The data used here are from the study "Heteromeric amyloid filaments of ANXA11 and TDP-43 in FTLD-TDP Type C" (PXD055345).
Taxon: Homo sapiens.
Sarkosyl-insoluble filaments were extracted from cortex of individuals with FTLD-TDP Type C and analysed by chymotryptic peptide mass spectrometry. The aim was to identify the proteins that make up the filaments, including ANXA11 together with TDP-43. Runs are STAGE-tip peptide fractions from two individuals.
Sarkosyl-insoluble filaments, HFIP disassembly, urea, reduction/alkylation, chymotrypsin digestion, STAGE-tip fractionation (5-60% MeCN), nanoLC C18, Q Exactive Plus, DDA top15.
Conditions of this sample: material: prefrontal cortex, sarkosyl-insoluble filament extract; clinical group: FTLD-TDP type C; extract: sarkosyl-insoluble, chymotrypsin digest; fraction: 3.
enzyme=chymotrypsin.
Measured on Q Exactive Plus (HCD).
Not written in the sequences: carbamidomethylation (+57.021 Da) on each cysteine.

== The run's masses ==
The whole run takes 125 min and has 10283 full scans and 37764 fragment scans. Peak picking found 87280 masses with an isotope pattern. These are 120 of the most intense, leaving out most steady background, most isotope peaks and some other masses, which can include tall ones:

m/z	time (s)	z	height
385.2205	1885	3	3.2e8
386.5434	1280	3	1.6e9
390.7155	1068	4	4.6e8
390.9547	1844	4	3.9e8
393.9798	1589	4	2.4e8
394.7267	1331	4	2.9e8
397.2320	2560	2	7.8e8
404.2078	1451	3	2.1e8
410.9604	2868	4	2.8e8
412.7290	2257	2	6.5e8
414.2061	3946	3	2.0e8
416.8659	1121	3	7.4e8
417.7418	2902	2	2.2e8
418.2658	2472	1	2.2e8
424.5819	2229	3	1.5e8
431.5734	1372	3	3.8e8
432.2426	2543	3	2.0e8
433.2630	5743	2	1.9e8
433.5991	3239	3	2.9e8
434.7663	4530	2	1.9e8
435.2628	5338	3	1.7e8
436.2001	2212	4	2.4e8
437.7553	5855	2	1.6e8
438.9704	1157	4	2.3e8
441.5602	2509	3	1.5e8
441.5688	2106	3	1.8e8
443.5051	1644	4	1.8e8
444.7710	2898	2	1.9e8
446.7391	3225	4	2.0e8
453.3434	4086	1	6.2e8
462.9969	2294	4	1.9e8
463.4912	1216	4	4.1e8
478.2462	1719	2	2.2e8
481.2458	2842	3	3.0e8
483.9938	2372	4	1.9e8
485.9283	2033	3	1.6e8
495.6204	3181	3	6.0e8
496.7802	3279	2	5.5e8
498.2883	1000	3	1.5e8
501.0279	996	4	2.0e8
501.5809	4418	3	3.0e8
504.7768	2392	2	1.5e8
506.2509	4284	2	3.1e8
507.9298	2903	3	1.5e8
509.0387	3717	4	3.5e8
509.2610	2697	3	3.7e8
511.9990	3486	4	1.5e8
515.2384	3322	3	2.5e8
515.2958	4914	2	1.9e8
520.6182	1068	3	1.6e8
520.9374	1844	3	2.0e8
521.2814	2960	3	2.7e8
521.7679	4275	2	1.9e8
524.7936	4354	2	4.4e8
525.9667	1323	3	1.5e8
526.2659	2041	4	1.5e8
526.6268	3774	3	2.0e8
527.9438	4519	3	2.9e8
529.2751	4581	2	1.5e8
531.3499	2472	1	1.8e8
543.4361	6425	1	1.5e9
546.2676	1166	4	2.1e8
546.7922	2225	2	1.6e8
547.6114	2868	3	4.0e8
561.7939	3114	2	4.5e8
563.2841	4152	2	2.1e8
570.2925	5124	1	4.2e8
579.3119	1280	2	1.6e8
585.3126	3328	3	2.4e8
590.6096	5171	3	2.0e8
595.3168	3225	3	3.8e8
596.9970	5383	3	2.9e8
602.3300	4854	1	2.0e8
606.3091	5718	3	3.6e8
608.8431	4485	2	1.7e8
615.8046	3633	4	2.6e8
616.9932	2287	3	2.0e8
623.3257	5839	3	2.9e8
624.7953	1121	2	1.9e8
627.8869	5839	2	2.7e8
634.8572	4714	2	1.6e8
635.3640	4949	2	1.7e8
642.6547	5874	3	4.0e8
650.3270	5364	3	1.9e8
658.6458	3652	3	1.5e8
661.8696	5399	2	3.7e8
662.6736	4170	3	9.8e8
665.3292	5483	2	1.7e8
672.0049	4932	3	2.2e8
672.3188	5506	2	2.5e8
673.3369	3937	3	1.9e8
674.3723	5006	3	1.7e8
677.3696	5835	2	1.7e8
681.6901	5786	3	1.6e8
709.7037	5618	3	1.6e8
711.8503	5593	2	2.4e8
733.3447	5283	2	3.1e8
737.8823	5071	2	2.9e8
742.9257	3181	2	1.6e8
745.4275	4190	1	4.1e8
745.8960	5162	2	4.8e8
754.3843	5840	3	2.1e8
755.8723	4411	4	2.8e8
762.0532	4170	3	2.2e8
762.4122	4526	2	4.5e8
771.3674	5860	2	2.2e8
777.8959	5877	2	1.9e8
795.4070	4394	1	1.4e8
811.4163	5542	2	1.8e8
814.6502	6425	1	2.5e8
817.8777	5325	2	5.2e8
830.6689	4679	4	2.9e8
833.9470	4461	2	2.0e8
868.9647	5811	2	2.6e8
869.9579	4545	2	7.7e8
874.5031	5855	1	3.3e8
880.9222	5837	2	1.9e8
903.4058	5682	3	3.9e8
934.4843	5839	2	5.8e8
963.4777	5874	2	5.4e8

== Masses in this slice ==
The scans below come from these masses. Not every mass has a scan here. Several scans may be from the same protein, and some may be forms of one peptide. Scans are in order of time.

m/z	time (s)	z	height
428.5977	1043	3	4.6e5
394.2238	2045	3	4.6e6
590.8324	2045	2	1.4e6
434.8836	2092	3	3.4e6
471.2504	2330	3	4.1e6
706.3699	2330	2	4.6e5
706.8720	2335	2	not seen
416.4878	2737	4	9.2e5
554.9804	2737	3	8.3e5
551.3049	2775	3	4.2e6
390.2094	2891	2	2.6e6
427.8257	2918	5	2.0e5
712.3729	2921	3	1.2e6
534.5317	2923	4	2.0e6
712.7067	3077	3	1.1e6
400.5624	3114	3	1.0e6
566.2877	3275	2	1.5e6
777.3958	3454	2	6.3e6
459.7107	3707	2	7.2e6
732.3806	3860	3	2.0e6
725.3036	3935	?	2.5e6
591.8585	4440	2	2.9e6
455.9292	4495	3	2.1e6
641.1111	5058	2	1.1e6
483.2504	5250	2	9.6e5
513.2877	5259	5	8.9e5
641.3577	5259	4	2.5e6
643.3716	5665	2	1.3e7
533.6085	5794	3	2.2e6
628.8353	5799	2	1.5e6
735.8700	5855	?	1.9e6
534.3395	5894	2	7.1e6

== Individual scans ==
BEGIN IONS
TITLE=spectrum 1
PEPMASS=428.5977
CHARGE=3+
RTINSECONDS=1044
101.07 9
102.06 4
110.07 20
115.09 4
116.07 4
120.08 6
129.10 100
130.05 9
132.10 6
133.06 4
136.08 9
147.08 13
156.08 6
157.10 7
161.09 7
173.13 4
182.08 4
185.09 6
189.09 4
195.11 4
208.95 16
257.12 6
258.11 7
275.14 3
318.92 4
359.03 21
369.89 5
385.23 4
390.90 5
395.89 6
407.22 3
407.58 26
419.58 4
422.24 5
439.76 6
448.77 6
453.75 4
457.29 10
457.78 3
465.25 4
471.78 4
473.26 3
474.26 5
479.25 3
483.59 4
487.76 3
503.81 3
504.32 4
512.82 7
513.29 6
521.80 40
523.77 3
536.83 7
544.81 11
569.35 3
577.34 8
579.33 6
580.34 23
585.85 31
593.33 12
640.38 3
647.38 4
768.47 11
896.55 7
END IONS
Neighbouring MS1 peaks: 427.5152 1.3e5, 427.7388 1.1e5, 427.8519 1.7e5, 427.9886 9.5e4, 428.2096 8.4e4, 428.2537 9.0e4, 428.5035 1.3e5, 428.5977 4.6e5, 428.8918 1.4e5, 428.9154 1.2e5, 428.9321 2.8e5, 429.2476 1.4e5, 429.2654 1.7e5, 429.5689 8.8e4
Identified fragments: no assignments
Putative peptide: none found

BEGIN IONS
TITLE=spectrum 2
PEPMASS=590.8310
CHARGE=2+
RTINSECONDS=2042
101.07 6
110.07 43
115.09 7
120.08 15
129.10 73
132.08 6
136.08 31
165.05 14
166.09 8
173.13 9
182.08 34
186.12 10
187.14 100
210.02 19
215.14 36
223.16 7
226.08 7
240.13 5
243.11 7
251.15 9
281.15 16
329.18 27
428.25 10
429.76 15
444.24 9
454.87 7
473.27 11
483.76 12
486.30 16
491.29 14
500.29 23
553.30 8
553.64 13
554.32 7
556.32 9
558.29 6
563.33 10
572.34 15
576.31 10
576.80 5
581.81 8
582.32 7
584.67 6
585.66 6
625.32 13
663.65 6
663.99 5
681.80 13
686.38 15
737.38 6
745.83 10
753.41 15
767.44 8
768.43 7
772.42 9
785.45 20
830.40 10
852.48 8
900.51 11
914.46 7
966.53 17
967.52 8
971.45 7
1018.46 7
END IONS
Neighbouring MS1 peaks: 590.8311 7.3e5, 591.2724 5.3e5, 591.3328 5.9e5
Identified fragments:
ion	m/z
y1	182.08
y2	281.15
y5	625.32
y6	753.41
y7	852.48
y8	966.53
y8(2+)	483.76
b2	215.14
b3	329.18
b4	428.25
b7	772.42
b8	900.51
b9(2+)	500.29
b9-18(2+)	491.29
a2	187.14
prec-17(2+)	582.32
internal VKSE	444.24
internal KSEK	473.27
immonium Y	136.08
Putative peptide: TLNVKSEKVY (confidence 0.99)

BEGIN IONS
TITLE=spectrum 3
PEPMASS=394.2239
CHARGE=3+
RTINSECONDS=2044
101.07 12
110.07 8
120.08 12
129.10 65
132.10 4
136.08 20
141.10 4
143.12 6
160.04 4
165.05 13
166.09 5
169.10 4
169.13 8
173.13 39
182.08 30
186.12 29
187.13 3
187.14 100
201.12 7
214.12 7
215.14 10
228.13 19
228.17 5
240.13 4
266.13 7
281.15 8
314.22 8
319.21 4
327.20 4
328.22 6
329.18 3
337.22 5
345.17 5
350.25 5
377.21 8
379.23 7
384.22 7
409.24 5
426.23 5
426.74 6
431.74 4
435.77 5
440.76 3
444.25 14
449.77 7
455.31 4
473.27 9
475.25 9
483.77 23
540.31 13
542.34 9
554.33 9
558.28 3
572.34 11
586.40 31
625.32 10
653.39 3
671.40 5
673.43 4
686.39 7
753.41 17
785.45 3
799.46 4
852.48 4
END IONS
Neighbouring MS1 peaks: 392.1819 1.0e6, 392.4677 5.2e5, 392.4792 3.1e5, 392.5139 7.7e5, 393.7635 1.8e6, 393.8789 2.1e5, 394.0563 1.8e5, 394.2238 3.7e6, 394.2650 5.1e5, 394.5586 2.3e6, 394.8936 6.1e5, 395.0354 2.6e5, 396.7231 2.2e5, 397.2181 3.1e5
Same neutral mass as scan 2, in a different charge state and at about the same time. The peaks in common include scan 2's b2, b3, y1, y2, y5, y6, y7 and y8(2+).
Identified fragments:
ion	m/z
y1	182.08
y2	281.15
y3	409.24
y5	625.32
y6	753.41
y6(2+)	377.21
y7	852.48
y7(2+)	426.74
y8(2+)	483.77
y9(2+)	540.31
b2	215.14
b3	329.18
y8-17(2+)	475.25
a2	187.14
internal LNV	327.20
internal KSE	345.17
internal VKSE	444.25
internal KSEK	473.27
immonium Y	136.08
Putative peptide: TLNVKSEKVY (confidence 0.99)

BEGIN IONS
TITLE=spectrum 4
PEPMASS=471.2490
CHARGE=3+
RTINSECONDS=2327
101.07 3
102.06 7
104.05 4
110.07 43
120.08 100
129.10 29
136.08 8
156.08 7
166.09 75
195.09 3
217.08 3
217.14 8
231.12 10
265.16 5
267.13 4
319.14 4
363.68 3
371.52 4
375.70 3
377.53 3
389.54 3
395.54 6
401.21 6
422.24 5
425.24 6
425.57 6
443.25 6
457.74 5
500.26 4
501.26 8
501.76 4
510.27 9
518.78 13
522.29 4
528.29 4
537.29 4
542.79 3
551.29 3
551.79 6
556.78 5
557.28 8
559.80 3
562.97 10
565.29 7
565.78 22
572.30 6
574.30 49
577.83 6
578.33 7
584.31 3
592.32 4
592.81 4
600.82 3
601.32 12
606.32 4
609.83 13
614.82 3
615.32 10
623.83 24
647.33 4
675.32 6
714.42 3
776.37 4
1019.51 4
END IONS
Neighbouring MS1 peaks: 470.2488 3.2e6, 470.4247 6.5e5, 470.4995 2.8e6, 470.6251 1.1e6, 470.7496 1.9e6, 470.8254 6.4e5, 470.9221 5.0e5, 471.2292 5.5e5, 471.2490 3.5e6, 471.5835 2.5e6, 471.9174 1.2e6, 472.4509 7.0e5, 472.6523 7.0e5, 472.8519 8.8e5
Identified fragments:
ion	m/z
y1	166.09
y2	265.16
b4	528.29
b8(2+)	510.27
b9(2+)	574.30
b10(2+)	623.83
b8-18(2+)	501.26
b8-17(2+)	501.76
b9-18(2+)	565.29
b9-17(2+)	565.78
b10-18(2+)	614.82
b10-17(2+)	615.32
internal SE	217.08
immonium Q	101.07
immonium E	102.06
immonium F	120.08
Putative peptide: KDRQKFSEQVF (confidence 0.90)

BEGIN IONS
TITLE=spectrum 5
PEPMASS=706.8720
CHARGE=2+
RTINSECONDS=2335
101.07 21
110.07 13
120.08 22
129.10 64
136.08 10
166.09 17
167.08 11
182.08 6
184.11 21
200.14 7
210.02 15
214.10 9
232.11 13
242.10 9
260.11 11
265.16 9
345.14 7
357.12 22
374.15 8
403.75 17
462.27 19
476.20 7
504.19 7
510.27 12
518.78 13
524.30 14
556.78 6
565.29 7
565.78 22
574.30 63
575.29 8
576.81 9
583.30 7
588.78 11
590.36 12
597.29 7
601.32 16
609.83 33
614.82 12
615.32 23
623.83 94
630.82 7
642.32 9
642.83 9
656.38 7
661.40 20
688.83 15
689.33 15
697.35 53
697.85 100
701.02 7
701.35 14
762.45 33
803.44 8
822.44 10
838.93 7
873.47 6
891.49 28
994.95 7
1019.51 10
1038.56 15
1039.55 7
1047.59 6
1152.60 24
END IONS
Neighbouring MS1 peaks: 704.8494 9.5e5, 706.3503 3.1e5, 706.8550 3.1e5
Identified fragments:
ion	m/z
y1	166.09
y2	265.16
y10(2+)	642.32
b5	656.38
b6	803.44
b8	1019.51
b8(2+)	510.27
b9(2+)	574.30
b10(2+)	623.83
b7-17	873.47
b9-18(2+)	565.29
b9-17(2+)	565.78
b10-18(2+)	614.82
b10-17(2+)	615.32
prec-17(2+)	697.85
internal SEQ	345.14
immonium Q	101.07
immonium F	120.08
Putative peptide: KDRQKFSEQVF selected as M+1 (confidence 0.99)

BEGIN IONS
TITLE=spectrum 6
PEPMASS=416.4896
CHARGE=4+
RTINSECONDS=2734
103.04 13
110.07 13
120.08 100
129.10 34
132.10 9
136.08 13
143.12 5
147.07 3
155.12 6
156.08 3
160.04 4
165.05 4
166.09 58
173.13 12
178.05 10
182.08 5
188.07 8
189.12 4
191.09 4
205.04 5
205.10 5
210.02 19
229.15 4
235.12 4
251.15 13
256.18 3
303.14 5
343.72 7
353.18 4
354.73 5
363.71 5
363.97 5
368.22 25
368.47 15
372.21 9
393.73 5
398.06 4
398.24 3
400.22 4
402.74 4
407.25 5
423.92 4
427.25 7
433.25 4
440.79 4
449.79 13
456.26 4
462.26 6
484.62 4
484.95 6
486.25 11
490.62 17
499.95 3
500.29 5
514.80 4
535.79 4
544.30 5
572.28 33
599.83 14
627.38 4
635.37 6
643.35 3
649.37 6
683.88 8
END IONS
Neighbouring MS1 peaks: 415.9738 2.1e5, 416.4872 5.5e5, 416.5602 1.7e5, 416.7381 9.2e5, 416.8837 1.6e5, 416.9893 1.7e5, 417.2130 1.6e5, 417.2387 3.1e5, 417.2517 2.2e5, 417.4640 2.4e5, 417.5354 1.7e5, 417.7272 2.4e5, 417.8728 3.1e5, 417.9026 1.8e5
Identified fragments:
ion	m/z
y1	166.09
b2	256.18
b5	572.28
b8(2+)	486.25
b9(2+)	535.79
b10(2+)	599.83
b10(3+)	400.22
b11(2+)	649.37
b11(3+)	433.25
b12(3+)	462.26
b13(3+)	499.95
b2-17(2+)	120.08
b12-18(2+)	683.88
b13(3+) 13C	500.29
Putative peptide: RVSNDKRDVKVSLF (confidence 0.90)

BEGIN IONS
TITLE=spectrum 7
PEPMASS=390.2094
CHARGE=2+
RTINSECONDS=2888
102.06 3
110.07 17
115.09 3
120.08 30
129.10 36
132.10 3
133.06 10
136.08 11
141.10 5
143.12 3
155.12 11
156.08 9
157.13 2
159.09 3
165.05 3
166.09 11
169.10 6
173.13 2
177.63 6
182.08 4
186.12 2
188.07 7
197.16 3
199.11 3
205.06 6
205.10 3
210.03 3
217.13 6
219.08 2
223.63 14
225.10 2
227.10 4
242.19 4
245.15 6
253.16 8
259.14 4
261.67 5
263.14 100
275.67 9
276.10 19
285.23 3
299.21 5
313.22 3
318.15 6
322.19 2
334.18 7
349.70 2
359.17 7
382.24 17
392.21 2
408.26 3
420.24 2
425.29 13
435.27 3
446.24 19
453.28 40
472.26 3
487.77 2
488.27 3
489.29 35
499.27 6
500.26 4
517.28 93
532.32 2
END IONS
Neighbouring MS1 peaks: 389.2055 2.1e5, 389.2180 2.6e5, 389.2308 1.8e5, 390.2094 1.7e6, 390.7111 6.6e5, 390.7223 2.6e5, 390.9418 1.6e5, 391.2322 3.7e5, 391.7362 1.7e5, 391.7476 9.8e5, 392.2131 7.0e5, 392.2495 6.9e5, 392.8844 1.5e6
Identified fragments:
ion	m/z
y1	166.09
y2	263.14
y3	334.18
b2	242.19
b3	299.21
b4	446.24
b4(2+)	223.63
b5	517.28
b5(2+)	259.14
b4-64	382.24
b5-64	453.28
b5-18	499.27
b5-17	500.26
a5	489.29
internal AP-28	141.10
internal AP	169.10
internal GM[+15.9949]	205.06
internal M[+15.9949]A	219.08
internal GM[+15.9949]A	276.10
internal LGM[+15.9949]	318.15
immonium F	120.08
Putative peptide: KLGM[+15.9949]APF (confidence 0.99)

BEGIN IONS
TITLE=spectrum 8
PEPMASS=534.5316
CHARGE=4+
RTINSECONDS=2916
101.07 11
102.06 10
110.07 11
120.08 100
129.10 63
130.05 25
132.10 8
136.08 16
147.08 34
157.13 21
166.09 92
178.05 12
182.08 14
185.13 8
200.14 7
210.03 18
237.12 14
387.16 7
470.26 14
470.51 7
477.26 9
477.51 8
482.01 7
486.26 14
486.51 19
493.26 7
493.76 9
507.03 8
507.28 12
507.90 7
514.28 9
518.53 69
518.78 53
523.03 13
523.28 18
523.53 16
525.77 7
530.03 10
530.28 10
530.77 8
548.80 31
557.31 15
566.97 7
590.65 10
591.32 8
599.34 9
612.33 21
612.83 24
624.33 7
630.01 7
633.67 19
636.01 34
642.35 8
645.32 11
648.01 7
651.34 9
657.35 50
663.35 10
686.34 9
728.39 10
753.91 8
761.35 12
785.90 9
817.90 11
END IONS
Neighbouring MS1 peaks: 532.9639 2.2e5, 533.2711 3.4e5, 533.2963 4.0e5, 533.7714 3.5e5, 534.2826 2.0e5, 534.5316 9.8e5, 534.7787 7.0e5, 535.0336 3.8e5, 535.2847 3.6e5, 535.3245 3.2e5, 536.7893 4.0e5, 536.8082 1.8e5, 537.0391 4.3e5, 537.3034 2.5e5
Identified fragments:
ion	m/z
y1	166.09
y2	237.12
b2	185.13
b11(2+)	548.80
b12(2+)	612.83
b13(2+)	686.34
b15(2+)	785.90
b16(3+)	566.97
b17(3+)	590.65
b18(3+)	633.67
b19(3+)	657.35
a2	157.13
prec-64(4+)	518.53
prec-18(4+)	530.03
prec-17(4+)	530.28
immonium Q	101.07
immonium E	102.06
immonium F	120.08
prec-64(4+) 13C	518.78
Putative peptide: AIGARARAEAEQM[+15.9949]AKKAEAF (confidence 0.90)

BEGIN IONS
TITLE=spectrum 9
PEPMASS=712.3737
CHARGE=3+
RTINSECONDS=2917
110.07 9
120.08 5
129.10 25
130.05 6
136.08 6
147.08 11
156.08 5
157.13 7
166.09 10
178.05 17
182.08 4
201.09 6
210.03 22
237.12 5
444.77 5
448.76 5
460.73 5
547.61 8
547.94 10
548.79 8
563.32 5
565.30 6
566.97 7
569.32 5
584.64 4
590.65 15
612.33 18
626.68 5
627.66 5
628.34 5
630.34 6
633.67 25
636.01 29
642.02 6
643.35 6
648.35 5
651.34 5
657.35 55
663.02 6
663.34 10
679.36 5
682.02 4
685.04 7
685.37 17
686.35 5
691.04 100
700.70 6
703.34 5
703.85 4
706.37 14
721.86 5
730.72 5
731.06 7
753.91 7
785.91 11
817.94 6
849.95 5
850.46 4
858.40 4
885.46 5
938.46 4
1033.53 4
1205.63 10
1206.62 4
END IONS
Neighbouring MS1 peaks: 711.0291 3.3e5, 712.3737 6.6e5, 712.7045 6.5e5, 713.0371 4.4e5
The same neutral mass as scan 8, at another charge and at about the same time. The peaks in common include scan 8's b11(2+), b13(2+), b15(2+), y1 and y2.
Identified fragments:
ion	m/z
y1	166.09
y2	237.12
y5	565.30
b9(2+)	448.76
b11(2+)	548.79
b13(2+)	686.35
b14(2+)	721.86
b15(2+)	785.91
b16(2+)	849.95
b17(2+)	885.46
y17-18(2+)	938.46
b12-18	1206.62
a2	157.13
prec-64(3+)	691.04
prec-18(3+)	706.37
immonium F	120.08
Putative peptide: AIGARARAEAEQM[+15.9949]AKKAEAF (confidence 0.90)

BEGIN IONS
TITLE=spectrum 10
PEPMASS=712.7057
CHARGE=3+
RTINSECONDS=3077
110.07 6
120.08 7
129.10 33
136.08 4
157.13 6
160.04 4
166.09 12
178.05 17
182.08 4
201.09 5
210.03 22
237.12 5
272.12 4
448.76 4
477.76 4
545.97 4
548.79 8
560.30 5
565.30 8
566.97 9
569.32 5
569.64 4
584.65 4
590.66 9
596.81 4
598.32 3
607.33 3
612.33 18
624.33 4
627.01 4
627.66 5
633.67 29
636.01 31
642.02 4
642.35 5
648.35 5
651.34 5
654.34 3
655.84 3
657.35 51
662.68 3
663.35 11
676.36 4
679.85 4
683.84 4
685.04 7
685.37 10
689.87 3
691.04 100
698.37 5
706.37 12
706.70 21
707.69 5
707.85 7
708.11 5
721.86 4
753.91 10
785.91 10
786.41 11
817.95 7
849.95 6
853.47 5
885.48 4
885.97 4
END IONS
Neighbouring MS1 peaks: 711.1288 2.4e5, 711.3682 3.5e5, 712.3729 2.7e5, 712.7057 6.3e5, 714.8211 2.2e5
Identified fragments:
ion	m/z
y1	166.09
y2	237.12
y5	565.30
b9(2+)	448.76
b11(2+)	548.79
b14(2+)	721.86
b15(2+)	785.91
b16(2+)	849.95
b17(2+)	885.48
y6-17	676.36
a2	157.13
prec-64(3+)	691.04
prec-18(3+)	706.37
prec-17(3+)	706.70
immonium F	120.08
Putative peptide: AIGARARAEAEQM[+15.9949]AKKAEAF selected as M+1 (confidence 0.90)

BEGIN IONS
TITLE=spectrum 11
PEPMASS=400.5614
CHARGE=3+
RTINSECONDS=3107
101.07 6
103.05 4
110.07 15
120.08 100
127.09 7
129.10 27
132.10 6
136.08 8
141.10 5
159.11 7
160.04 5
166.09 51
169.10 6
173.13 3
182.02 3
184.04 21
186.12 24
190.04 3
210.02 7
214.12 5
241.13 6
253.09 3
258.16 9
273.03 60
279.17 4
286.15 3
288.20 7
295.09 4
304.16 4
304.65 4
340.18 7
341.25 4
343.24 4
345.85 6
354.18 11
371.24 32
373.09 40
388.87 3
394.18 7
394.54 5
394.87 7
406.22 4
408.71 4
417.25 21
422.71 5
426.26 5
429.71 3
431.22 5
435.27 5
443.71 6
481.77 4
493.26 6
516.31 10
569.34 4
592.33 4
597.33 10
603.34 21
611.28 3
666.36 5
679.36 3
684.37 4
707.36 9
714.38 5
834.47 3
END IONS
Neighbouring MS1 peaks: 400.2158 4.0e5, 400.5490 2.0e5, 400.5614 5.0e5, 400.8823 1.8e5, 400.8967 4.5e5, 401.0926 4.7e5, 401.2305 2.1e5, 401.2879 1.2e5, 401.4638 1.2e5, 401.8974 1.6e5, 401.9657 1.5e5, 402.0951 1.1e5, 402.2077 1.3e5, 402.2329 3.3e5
Identified fragments:
ion	m/z
y1	132.10
y2	288.20
y3	417.25
y4	516.31
y5	603.34
b2	258.16
b3	371.24
b3(2+)	186.12
b5	597.33
b6	684.37
y6-18	714.38
y7-18(2+)	406.22
b2-17	241.13
b6-18	666.36
a3	343.24
a5	569.34
internal LPE	340.18
Putative peptide: TRLPESVERL (confidence 0.99)

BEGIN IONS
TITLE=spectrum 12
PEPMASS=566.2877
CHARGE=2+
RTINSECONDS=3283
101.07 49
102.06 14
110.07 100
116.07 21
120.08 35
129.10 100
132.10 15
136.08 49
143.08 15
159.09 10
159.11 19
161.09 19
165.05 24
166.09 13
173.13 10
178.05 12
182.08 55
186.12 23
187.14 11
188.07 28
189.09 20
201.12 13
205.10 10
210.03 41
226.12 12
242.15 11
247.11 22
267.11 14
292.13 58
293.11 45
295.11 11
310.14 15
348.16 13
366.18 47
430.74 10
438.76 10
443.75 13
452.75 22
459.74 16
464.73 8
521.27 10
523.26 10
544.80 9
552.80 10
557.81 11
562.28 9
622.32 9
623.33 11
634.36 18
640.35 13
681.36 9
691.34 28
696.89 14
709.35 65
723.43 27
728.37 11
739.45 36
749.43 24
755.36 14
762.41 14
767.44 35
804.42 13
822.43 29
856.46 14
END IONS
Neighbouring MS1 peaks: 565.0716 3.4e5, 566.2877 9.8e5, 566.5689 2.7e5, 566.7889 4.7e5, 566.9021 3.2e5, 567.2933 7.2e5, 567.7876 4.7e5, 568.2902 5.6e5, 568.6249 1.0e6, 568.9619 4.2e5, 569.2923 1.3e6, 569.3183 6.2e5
Identified fragments:
ion	m/z
y1	182.08
y2	310.14
b2	189.09
b6	562.28
b7	709.35
b8	822.43
y2-18	292.13
y2-17	293.11
b7-18	691.34
b8-18	804.42
a2	161.09
a7	681.36
immonium Q	101.07
immonium F	120.08
immonium Y	136.08
Putative peptide: STGKTSFIQY (confidence 0.95)

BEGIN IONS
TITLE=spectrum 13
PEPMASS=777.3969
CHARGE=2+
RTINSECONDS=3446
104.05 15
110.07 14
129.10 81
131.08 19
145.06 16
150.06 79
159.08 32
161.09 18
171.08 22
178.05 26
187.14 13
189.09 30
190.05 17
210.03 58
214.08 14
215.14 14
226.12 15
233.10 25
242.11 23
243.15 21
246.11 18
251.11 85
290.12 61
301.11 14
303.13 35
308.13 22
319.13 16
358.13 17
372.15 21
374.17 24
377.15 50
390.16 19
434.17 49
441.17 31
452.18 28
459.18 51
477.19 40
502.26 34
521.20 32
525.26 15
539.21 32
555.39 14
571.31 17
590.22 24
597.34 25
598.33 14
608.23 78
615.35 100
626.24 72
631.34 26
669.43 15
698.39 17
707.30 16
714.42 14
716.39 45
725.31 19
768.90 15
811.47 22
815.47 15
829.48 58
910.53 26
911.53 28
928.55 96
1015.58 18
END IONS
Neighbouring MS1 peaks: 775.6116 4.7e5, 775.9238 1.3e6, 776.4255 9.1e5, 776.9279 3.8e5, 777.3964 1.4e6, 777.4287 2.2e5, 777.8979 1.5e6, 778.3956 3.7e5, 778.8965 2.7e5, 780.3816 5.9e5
Identified fragments:
ion	m/z
y1	150.06
y2	251.11
y3	308.13
y5	452.18
y6	539.21
y7	626.24
y8	725.31
b2	189.09
b4	374.17
b5	502.26
b6	615.35
b7	716.39
b8	829.48
b9	928.55
b10	1015.58
y2-18	233.10
y3-18	290.12
y4-18	377.15
y5-18	434.17
y6-18	521.20
y7-18	608.23
y8-18	707.30
b2-18	171.08
b3-18	242.11
b6-18	597.34
b7-18	698.39
b8-18	811.47
b9-18	910.53
b12-18(2+)	571.31
a2	161.09
internal SA-28	131.08
internal SG	145.06
internal SA	159.08
internal IT-28	187.14
internal IT	215.14
internal NK	243.15
internal SGT	246.11
internal GSGT	303.13
internal SSGS	319.13
immonium M	104.05
Putative peptide: TSANKITLVSSGSGTM (confidence 0.99)

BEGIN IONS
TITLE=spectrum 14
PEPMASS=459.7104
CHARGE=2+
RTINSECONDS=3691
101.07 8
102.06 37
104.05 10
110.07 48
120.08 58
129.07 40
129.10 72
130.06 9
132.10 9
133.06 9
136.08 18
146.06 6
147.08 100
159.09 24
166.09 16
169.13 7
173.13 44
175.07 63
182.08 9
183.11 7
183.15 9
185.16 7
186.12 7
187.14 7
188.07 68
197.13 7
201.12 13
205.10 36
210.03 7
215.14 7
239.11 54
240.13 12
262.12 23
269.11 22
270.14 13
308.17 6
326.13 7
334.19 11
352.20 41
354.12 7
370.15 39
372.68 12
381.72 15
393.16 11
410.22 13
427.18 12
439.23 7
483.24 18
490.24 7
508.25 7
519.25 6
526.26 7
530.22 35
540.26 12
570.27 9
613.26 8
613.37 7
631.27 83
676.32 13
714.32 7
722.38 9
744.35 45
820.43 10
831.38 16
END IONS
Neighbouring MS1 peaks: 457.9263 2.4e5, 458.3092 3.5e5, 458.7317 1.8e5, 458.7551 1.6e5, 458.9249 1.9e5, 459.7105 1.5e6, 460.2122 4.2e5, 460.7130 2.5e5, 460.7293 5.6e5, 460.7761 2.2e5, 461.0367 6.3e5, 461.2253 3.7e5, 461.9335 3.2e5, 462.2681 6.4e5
Identified fragments:
ion	m/z
y1	205.10
y2	262.12
y3	393.16
y4	530.22
y5	631.27
y6	744.35
y6(2+)	372.68
y7	831.38
b2	175.07
b5	526.26
b7	714.32
y5-18	613.26
b3-18	270.14
b5-18	508.25
a2	147.08
internal SI-28	173.13
internal SI-18	183.11
internal IT-28	187.14
internal IT-18	197.13
internal SI	201.12
internal IT	215.14
internal TH	239.11
internal HM	269.11
internal HMG	326.13
internal ITH-18	334.19
internal ITH	352.20
internal THM	370.15
internal THMG	427.18
internal SITH	439.23
internal ITHM	483.24
immonium M	104.05
immonium H	110.07
immonium W	159.09
Putative peptide: SSITHMGW (confidence 0.99)

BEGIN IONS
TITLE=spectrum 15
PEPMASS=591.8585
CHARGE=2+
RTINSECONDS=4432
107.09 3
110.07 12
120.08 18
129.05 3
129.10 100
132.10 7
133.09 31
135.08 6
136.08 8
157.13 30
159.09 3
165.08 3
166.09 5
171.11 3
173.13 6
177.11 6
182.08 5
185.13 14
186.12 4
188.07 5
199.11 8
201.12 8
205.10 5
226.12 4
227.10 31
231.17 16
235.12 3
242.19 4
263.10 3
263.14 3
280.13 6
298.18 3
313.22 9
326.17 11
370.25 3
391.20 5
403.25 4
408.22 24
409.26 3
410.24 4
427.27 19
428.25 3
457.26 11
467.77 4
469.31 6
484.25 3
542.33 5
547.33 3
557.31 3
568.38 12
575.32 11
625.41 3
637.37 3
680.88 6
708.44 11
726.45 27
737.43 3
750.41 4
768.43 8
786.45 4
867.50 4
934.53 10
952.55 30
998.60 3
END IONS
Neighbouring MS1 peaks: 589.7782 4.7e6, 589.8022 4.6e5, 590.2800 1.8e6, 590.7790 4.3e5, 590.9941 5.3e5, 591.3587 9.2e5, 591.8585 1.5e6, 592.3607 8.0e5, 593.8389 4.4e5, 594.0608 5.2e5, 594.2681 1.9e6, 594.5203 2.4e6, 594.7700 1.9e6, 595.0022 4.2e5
Identified fragments:
ion	m/z
y1	132.10
y2	231.17
y4	457.26
y10	998.60
b2	185.13
b4	370.25
b5	469.31
b6	568.38
b8	726.45
b10	952.55
b8-18	708.44
b9-18(2+)	403.25
b10-18	934.53
b10-18(2+)	467.77
a2	157.13
internal PEV	326.17
Putative peptide: ALGKVVGTPEVL (confidence 0.99)

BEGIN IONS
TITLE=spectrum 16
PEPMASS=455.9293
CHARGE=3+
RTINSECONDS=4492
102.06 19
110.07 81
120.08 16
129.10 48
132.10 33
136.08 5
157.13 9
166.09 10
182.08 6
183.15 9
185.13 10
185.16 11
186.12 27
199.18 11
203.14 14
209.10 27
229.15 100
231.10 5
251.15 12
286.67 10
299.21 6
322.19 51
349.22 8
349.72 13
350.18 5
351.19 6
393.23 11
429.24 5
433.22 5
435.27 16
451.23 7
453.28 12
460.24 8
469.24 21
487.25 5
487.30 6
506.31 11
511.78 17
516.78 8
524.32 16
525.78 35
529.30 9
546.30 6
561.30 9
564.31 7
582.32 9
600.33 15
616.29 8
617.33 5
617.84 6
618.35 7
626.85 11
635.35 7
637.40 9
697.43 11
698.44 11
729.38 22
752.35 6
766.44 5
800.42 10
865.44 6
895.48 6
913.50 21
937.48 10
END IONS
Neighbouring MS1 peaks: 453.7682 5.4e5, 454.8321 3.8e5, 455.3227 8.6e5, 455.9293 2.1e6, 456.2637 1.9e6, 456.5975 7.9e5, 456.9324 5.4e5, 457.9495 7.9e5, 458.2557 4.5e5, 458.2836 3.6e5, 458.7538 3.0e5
Identified fragments:
ion	m/z
y1	132.10
y2	203.14
y4	453.28
y5	524.32
y6	637.40
y7	766.44
y12(2+)	626.85
b3	299.21
b5	529.30
b7	729.38
b9	913.50
b10(2+)	525.78
b11(2+)	582.32
b12(2+)	617.84
y2-18	185.13
y4-18	435.27
b9-18	895.48
b10-18(2+)	516.78
internal IAH	322.19
internal AHIA	393.23
internal EIAH	451.23
immonium E	102.06
immonium H	110.07
b12(2+) 13C	618.35
Putative peptide: LGKTEAEIAHIAL (confidence 0.99)

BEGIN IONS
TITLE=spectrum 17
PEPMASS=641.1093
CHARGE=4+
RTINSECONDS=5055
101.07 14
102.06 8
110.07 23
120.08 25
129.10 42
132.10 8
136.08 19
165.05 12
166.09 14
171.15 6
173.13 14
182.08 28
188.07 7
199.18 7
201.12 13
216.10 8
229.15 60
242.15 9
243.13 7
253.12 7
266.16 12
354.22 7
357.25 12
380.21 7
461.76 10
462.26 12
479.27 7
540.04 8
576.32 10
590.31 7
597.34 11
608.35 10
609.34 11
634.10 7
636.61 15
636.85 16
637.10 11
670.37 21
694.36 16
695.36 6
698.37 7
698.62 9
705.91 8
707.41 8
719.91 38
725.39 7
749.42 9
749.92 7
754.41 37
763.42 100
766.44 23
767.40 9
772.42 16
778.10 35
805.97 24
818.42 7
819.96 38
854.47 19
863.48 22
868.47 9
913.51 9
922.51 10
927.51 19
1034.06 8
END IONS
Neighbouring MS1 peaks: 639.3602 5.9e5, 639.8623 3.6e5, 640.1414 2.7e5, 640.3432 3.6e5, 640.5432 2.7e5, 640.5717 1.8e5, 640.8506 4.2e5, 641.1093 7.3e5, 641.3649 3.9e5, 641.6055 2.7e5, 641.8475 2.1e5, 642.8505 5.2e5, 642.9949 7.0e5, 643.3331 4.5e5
Identified fragments:
ion	m/z
y1	132.10
y2	229.15
y3	357.25
y5	608.35
y6	707.41
y6(2+)	354.22
y8	922.51
y8(2+)	461.76
b5	597.34
b12(2+)	670.37
b13(2+)	719.91
b14(2+)	763.42
b15(2+)	819.96
b16(2+)	863.48
b17(2+)	927.51
b19(2+)	1034.06
b21(3+)	778.10
b14-18(2+)	754.41
b16-18(2+)	854.47
prec-17(4+)	636.61
internal SI-28	173.13
internal SI	201.12
internal SQ	216.10
internal HK	266.16
internal NHK	380.21
internal VNHK	479.27
immonium Q	101.07
immonium E	102.06
immonium H	110.07
y8(2+) 13C	462.26
Putative peptide: TRLPESVERLTGVSISQVNHKPL selected as M+1 (confidence 0.99)

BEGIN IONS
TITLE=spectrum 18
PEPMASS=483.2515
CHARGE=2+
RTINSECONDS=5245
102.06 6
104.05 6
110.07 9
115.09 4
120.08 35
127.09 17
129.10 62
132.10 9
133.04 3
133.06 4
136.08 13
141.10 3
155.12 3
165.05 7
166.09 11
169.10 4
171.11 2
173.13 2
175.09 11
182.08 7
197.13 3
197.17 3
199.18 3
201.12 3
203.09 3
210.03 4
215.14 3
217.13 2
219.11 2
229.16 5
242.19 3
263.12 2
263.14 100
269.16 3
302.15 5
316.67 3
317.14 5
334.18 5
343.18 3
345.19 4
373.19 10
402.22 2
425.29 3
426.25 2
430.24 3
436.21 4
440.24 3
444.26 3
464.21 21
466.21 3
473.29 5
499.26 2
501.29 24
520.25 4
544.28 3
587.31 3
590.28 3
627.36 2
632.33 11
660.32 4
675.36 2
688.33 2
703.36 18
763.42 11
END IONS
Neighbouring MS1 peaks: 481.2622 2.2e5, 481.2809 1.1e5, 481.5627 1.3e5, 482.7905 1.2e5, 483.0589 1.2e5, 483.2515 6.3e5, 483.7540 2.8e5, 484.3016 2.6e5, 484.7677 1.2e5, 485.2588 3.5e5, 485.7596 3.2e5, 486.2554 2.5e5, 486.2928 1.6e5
Compared with scan 7, the neutral mass is about 186.08 Da heavier. The peaks in common include that scan's y1, y2 and y3. Moved by the same mass, divided by the ion's charge: that scan's b4 to 632.33 (b6 here), b4(2+) to 316.67 (b6(2+) here), b5 to 703.36 (b7 here).
Identified fragments:
ion	m/z
y1	166.09
y2	263.14
y3	334.18
y7	763.42
b2	203.09
b4	444.26
b5	501.29
b6	632.33
b6(2+)	316.67
b7	703.36
b4-18	426.25
b7-18(2+)	343.18
a2	175.09
a5	473.29
a7	675.36
internal AP-28	141.10
internal AP	169.10
internal LG	171.11
internal KL	242.19
internal LGM	302.15
internal LGMA	373.19
immonium M	104.05
immonium F	120.08
Putative peptide: AMKLGMAPF (confidence 0.99)

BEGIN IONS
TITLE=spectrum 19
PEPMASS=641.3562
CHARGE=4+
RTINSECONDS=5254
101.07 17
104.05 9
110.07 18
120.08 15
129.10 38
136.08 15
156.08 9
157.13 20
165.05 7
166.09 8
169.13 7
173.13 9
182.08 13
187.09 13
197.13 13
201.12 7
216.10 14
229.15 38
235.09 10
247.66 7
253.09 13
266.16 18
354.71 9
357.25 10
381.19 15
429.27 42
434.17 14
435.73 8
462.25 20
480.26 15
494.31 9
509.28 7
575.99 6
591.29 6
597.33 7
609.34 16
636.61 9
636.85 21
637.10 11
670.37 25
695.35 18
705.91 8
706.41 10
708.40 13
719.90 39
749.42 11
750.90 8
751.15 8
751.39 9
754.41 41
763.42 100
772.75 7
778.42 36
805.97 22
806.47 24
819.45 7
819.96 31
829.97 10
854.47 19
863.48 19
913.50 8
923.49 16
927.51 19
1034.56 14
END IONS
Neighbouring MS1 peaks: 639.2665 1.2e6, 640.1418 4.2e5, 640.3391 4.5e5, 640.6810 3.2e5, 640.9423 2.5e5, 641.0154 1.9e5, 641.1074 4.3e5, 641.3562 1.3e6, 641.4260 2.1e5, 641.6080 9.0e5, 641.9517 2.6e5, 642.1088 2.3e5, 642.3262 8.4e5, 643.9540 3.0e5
Identified fragments:
ion	m/z
y2	229.15
y3	357.25
y4	494.31
y4(2+)	247.66
y5	609.34
y6	708.40
y6(2+)	354.71
y8	923.49
y8(2+)	462.25
b5	597.33
b12(2+)	670.37
b13(2+)	719.90
b14(2+)	763.42
b14(3+)	509.28
b15(2+)	819.96
b16(2+)	863.48
b16(3+)	575.99
b17(2+)	927.51
b19(2+)	1034.56
b21(3+)	778.42
b14-18(2+)	754.41
b16-18(2+)	854.47
prec-18(4+)	636.61
prec-17(4+)	636.85
internal SI-28	173.13
internal SI	201.12
internal SQ	216.10
internal N[+0.9840]H	253.09
internal HK	266.16
internal N[+0.9840]HK	381.19
internal VN[+0.9840]HK	480.26
immonium Q	101.07
immonium H	110.07
prec-17(4+) 13C	637.10
Putative peptide: TRLPESVERLTGVSISQVN[+0.9840]HKPL selected as M+1 (confidence 0.90)

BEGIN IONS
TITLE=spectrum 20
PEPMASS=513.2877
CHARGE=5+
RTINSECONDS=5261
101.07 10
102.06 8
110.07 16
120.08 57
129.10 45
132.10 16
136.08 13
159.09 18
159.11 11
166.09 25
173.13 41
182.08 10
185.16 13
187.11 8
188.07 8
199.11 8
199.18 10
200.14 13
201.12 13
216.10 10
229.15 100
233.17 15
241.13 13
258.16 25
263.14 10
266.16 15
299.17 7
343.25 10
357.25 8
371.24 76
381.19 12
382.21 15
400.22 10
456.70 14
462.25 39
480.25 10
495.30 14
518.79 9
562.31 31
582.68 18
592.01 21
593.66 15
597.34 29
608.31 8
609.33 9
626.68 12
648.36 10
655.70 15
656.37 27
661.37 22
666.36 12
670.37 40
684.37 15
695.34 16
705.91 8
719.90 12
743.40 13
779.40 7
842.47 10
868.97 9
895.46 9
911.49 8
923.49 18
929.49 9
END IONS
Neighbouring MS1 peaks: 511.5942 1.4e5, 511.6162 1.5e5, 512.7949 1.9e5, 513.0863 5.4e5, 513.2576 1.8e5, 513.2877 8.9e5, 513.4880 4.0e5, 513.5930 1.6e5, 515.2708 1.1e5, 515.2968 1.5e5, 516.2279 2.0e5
Identified fragments:
ion	m/z
y1	132.10
y2	229.15
y3	357.25
y5	609.33
y8	923.49
y8(2+)	462.25
y9(2+)	518.79
y10(2+)	562.31
y16(3+)	593.66
y17(3+)	626.68
y18(3+)	655.70
b2	258.16
b3	371.24
b5	597.34
b5(2+)	299.17
b6	684.37
b12(2+)	670.37
b13(2+)	719.90
b2-17	241.13
b6-18	666.36
b8-17	895.46
b12-18(2+)	661.37
a3	343.25
a6	656.37
internal SV-28	159.11
internal SI-28	173.13
internal SV	187.11
internal SI	201.12
internal SQ	216.10
internal HK	266.16
internal N[+0.9840]HK	381.19
immonium Q	101.07
immonium E	102.06
immonium H	110.07
Putative peptide: TRLPESVERLTGVSISQVN[+0.9840]HKPL selected as M+1 (confidence 0.85)

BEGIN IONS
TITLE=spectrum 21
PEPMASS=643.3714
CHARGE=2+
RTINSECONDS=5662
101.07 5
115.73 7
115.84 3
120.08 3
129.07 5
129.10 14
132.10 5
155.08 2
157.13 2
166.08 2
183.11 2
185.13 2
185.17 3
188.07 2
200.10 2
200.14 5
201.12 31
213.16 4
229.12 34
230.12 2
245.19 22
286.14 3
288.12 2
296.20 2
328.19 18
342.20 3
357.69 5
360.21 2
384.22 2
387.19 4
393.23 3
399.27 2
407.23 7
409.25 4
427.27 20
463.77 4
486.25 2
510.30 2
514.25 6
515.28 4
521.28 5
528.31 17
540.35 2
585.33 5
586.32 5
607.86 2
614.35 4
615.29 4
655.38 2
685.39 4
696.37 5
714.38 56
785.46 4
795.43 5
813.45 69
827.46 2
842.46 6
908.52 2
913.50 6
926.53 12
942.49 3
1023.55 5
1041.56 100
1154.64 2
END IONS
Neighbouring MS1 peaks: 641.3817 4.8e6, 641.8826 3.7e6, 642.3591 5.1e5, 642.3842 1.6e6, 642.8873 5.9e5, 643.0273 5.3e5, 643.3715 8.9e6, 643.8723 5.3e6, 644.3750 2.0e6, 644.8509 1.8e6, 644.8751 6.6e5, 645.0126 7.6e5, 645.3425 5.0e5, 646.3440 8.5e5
Identified fragments:
ion	m/z
y1	132.10
y2	245.19
y3	360.21
b2	129.07
b3	200.10
b5	427.27
b6	528.31
b7	585.33
b8	714.38
b8(2+)	357.69
b9	813.45
b9(2+)	407.23
b10	926.53
b10(2+)	463.77
b11	1041.56
b11(2+)	521.28
b12	1154.64
y3-18	342.20
b5-18	409.25
b6-18	510.30
b8-18	696.37
b9-18	795.43
b10-18	908.52
b11-18	1023.55
a2	101.07
a5	399.27
internal VT-18	183.11
internal VL-28	185.17
internal AK	200.14
internal VT	201.12
internal VL	213.16
internal EV	229.12
internal GEV	286.14
internal TGE	288.12
internal VLD	328.19
internal VTGE	387.19
Putative peptide: GAAKVTGEVLDIL (confidence 0.99)

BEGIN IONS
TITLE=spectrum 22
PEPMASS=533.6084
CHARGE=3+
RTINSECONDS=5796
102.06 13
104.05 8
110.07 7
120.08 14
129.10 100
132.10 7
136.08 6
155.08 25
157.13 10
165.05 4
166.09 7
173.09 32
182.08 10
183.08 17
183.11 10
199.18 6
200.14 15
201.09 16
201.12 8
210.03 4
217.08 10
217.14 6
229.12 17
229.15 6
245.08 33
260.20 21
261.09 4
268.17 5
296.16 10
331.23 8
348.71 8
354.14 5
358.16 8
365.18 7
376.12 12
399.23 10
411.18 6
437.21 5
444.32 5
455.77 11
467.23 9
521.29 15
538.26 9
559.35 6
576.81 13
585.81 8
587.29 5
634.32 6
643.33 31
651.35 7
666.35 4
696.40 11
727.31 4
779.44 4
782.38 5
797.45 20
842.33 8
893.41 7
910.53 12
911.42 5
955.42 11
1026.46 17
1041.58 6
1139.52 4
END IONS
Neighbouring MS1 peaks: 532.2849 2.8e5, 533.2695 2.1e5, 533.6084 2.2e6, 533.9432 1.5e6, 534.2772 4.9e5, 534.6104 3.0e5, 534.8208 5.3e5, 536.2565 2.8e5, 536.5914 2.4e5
Identified fragments:
ion	m/z
y1	132.10
y2	260.20
y3	331.23
y4	444.32
y6	696.40
y6(2+)	348.71
y7	797.45
y7(2+)	399.23
y8	910.53
y8(2+)	455.77
y9	1041.58
y9(2+)	521.29
y10(2+)	585.81
y11(2+)	643.33
b2	201.09
y7-18	779.44
y10-18(2+)	576.81
y11-18(2+)	634.32
b2-18	183.08
b3-18	296.16
b4-18	411.18
a1	102.06
a2	173.09
internal AK	200.14
internal LD-28	201.12
internal DE-28	217.08
internal LD	229.12
internal DE	245.08
internal EM	261.09
internal THD	354.14
internal LDE	358.16
internal DEM	376.12
internal HDIA	437.21
internal LTHD	467.23
immonium M	104.05
immonium H	110.07
Putative peptide: EALDEMLTHDIAKL (confidence 0.99)

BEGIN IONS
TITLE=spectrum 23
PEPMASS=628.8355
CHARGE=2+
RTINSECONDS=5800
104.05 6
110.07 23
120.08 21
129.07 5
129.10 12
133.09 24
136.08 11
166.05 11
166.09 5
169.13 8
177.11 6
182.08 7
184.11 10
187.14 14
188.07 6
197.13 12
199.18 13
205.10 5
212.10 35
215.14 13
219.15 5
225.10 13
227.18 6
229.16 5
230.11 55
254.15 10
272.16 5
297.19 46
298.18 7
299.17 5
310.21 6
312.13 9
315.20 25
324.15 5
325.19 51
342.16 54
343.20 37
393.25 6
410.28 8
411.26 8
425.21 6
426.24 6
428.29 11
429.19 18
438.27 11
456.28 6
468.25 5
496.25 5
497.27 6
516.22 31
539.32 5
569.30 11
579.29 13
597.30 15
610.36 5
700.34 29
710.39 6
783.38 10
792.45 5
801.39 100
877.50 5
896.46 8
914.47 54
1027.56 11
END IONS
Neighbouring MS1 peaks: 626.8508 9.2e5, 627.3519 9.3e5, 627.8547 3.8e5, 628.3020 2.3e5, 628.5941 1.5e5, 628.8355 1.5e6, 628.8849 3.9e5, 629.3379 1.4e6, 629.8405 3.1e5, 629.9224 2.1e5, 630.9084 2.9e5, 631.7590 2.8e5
Identified fragments:
ion	m/z
y1	205.10
y2	342.16
y3	429.19
y4	516.22
y6	700.34
y7	801.39
y8	914.47
y9	1027.56
b2	129.07
b3	230.11
b4	343.20
b5	456.28
y2-18	324.15
y7-18	783.38
y8-18	896.46
b3-18	212.10
b4-18	325.19
b5-18	438.27
b6-18	539.32
b7-18	610.36
a4	315.20
a5	428.29
internal TL-28	187.14
internal TL-18	197.13
internal LI-28	199.18
internal TL	215.14
internal SH	225.10
internal LI	227.18
internal GTL-18	254.15
internal GTL	272.16
internal SSH	312.13
internal LSSH	425.21
immonium H	110.07
Putative peptide: AGTLITALSSHW (confidence 0.99)

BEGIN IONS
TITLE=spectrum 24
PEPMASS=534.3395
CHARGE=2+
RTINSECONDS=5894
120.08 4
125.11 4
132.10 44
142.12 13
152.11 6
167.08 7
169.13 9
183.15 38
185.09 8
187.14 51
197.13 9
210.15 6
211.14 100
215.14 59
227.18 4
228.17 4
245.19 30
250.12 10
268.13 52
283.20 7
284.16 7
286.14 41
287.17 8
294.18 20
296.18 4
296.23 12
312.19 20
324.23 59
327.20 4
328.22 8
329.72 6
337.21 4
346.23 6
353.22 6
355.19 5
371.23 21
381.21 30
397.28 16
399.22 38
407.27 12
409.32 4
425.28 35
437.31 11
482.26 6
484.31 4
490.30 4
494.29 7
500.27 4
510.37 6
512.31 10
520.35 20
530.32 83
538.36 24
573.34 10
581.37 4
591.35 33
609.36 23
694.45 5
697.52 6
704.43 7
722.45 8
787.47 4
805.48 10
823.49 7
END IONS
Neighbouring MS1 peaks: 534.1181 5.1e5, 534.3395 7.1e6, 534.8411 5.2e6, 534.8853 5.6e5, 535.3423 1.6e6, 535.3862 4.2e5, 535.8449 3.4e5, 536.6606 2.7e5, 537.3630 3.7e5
Identified fragments:
ion	m/z
y1	132.10
y2	245.19
y3	346.23
y5	530.32
b2	215.14
b3	312.19
b4	425.28
b5	538.36
b7	722.45
b8	823.49
y2-18	227.18
y3-18	328.22
y5-18	512.31
b2-18	197.13
b3-18	294.18
b4-18	407.27
b5-18	520.35
b7-18	704.43
b8-18	805.48
a2	187.14
a4	397.28
a5	510.37
a7	694.45
internal PS-18	167.08
internal PL-28	183.15
internal PS	185.09
internal PL	211.14
internal PST-18	268.13
internal PST	286.14
internal PLI	324.23
internal IPST	399.22
internal PLIPST	609.36
Putative peptide: LTPLIPSTLL (confidence 0.99)

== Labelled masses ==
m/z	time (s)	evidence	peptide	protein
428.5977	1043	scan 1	unlabelled	-
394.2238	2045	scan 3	TLNVKSEKVY	FLOT1
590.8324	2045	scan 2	TLNVKSEKVY	FLOT1
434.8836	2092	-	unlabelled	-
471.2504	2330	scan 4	KDRQKFSEQVF	FLOT1
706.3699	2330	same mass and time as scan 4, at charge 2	KDRQKFSEQVF	FLOT1
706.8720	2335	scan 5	KDRQKFSEQVF selected as M+1	FLOT1
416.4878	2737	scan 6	RVSNDKRDVKVSLF	TMEM14A
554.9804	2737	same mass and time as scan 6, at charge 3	RVSNDKRDVKVSLF	TMEM14A
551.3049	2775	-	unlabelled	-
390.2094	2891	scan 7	KLGM[+15.9949]APF	MT-ND2
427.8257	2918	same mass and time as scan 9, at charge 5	AIGARARAEAEQM[+15.9949]AKKAEAF	FLOT1
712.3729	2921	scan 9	AIGARARAEAEQM[+15.9949]AKKAEAF	FLOT1
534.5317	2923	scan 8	AIGARARAEAEQM[+15.9949]AKKAEAF	FLOT1
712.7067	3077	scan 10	AIGARARAEAEQM[+15.9949]AKKAEAF selected as M+1	FLOT1
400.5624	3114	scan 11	TRLPESVERL	FLOT1
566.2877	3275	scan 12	STGKTSFIQY	EHD2
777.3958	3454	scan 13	TSANKITLVSSGSGTM	FLOT1
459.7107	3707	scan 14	SSITHMGW	MT-ND2
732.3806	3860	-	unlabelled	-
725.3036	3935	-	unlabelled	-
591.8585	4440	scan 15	ALGKVVGTPEVL	EHD2
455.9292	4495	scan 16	LGKTEAEIAHIAL	FLOT1
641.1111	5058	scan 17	TRLPESVERLTGVSISQVNHKPL selected as M+1	FLOT1
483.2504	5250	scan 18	AMKLGMAPF	MT-ND2
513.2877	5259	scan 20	TRLPESVERLTGVSISQVN[+0.9840]HKPL selected as M+1	FLOT1
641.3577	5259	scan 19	TRLPESVERLTGVSISQVN[+0.9840]HKPL selected as M+1	FLOT1
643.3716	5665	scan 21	GAAKVTGEVLDIL	FLOT1
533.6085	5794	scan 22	EALDEMLTHDIAKL	EHD2
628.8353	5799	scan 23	AGTLITALSSHW	MT-ND2
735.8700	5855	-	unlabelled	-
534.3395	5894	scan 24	LTPLIPSTLL	MT-ND2

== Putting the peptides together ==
- Scans 2, 3, 4, 5, 8, 9, 10, 11, 13, 16, 17, 19, 20 and 21: 8 peptides of Flotillin-1 (FLOT1, O75955). These scans cover residues 47-56, 89-101, 122-132, 326-345 and 373-424 of its 427 residues.
- Scans 7, 14, 18, 23 and 24: 5 peptides of NADH-ubiquinone oxidoreductase chain 2 (MT-ND2, P03891). These scans cover residues 15-26, 103-111, 182-189 and 240-249 of its 347 residues.
- Scans 12, 15 and 22: 3 peptides of EH domain-containing protein 2 (EHD2, Q9NZN4). These scans cover residues 68-77, 239-250 and 380-393 of its 543 residues.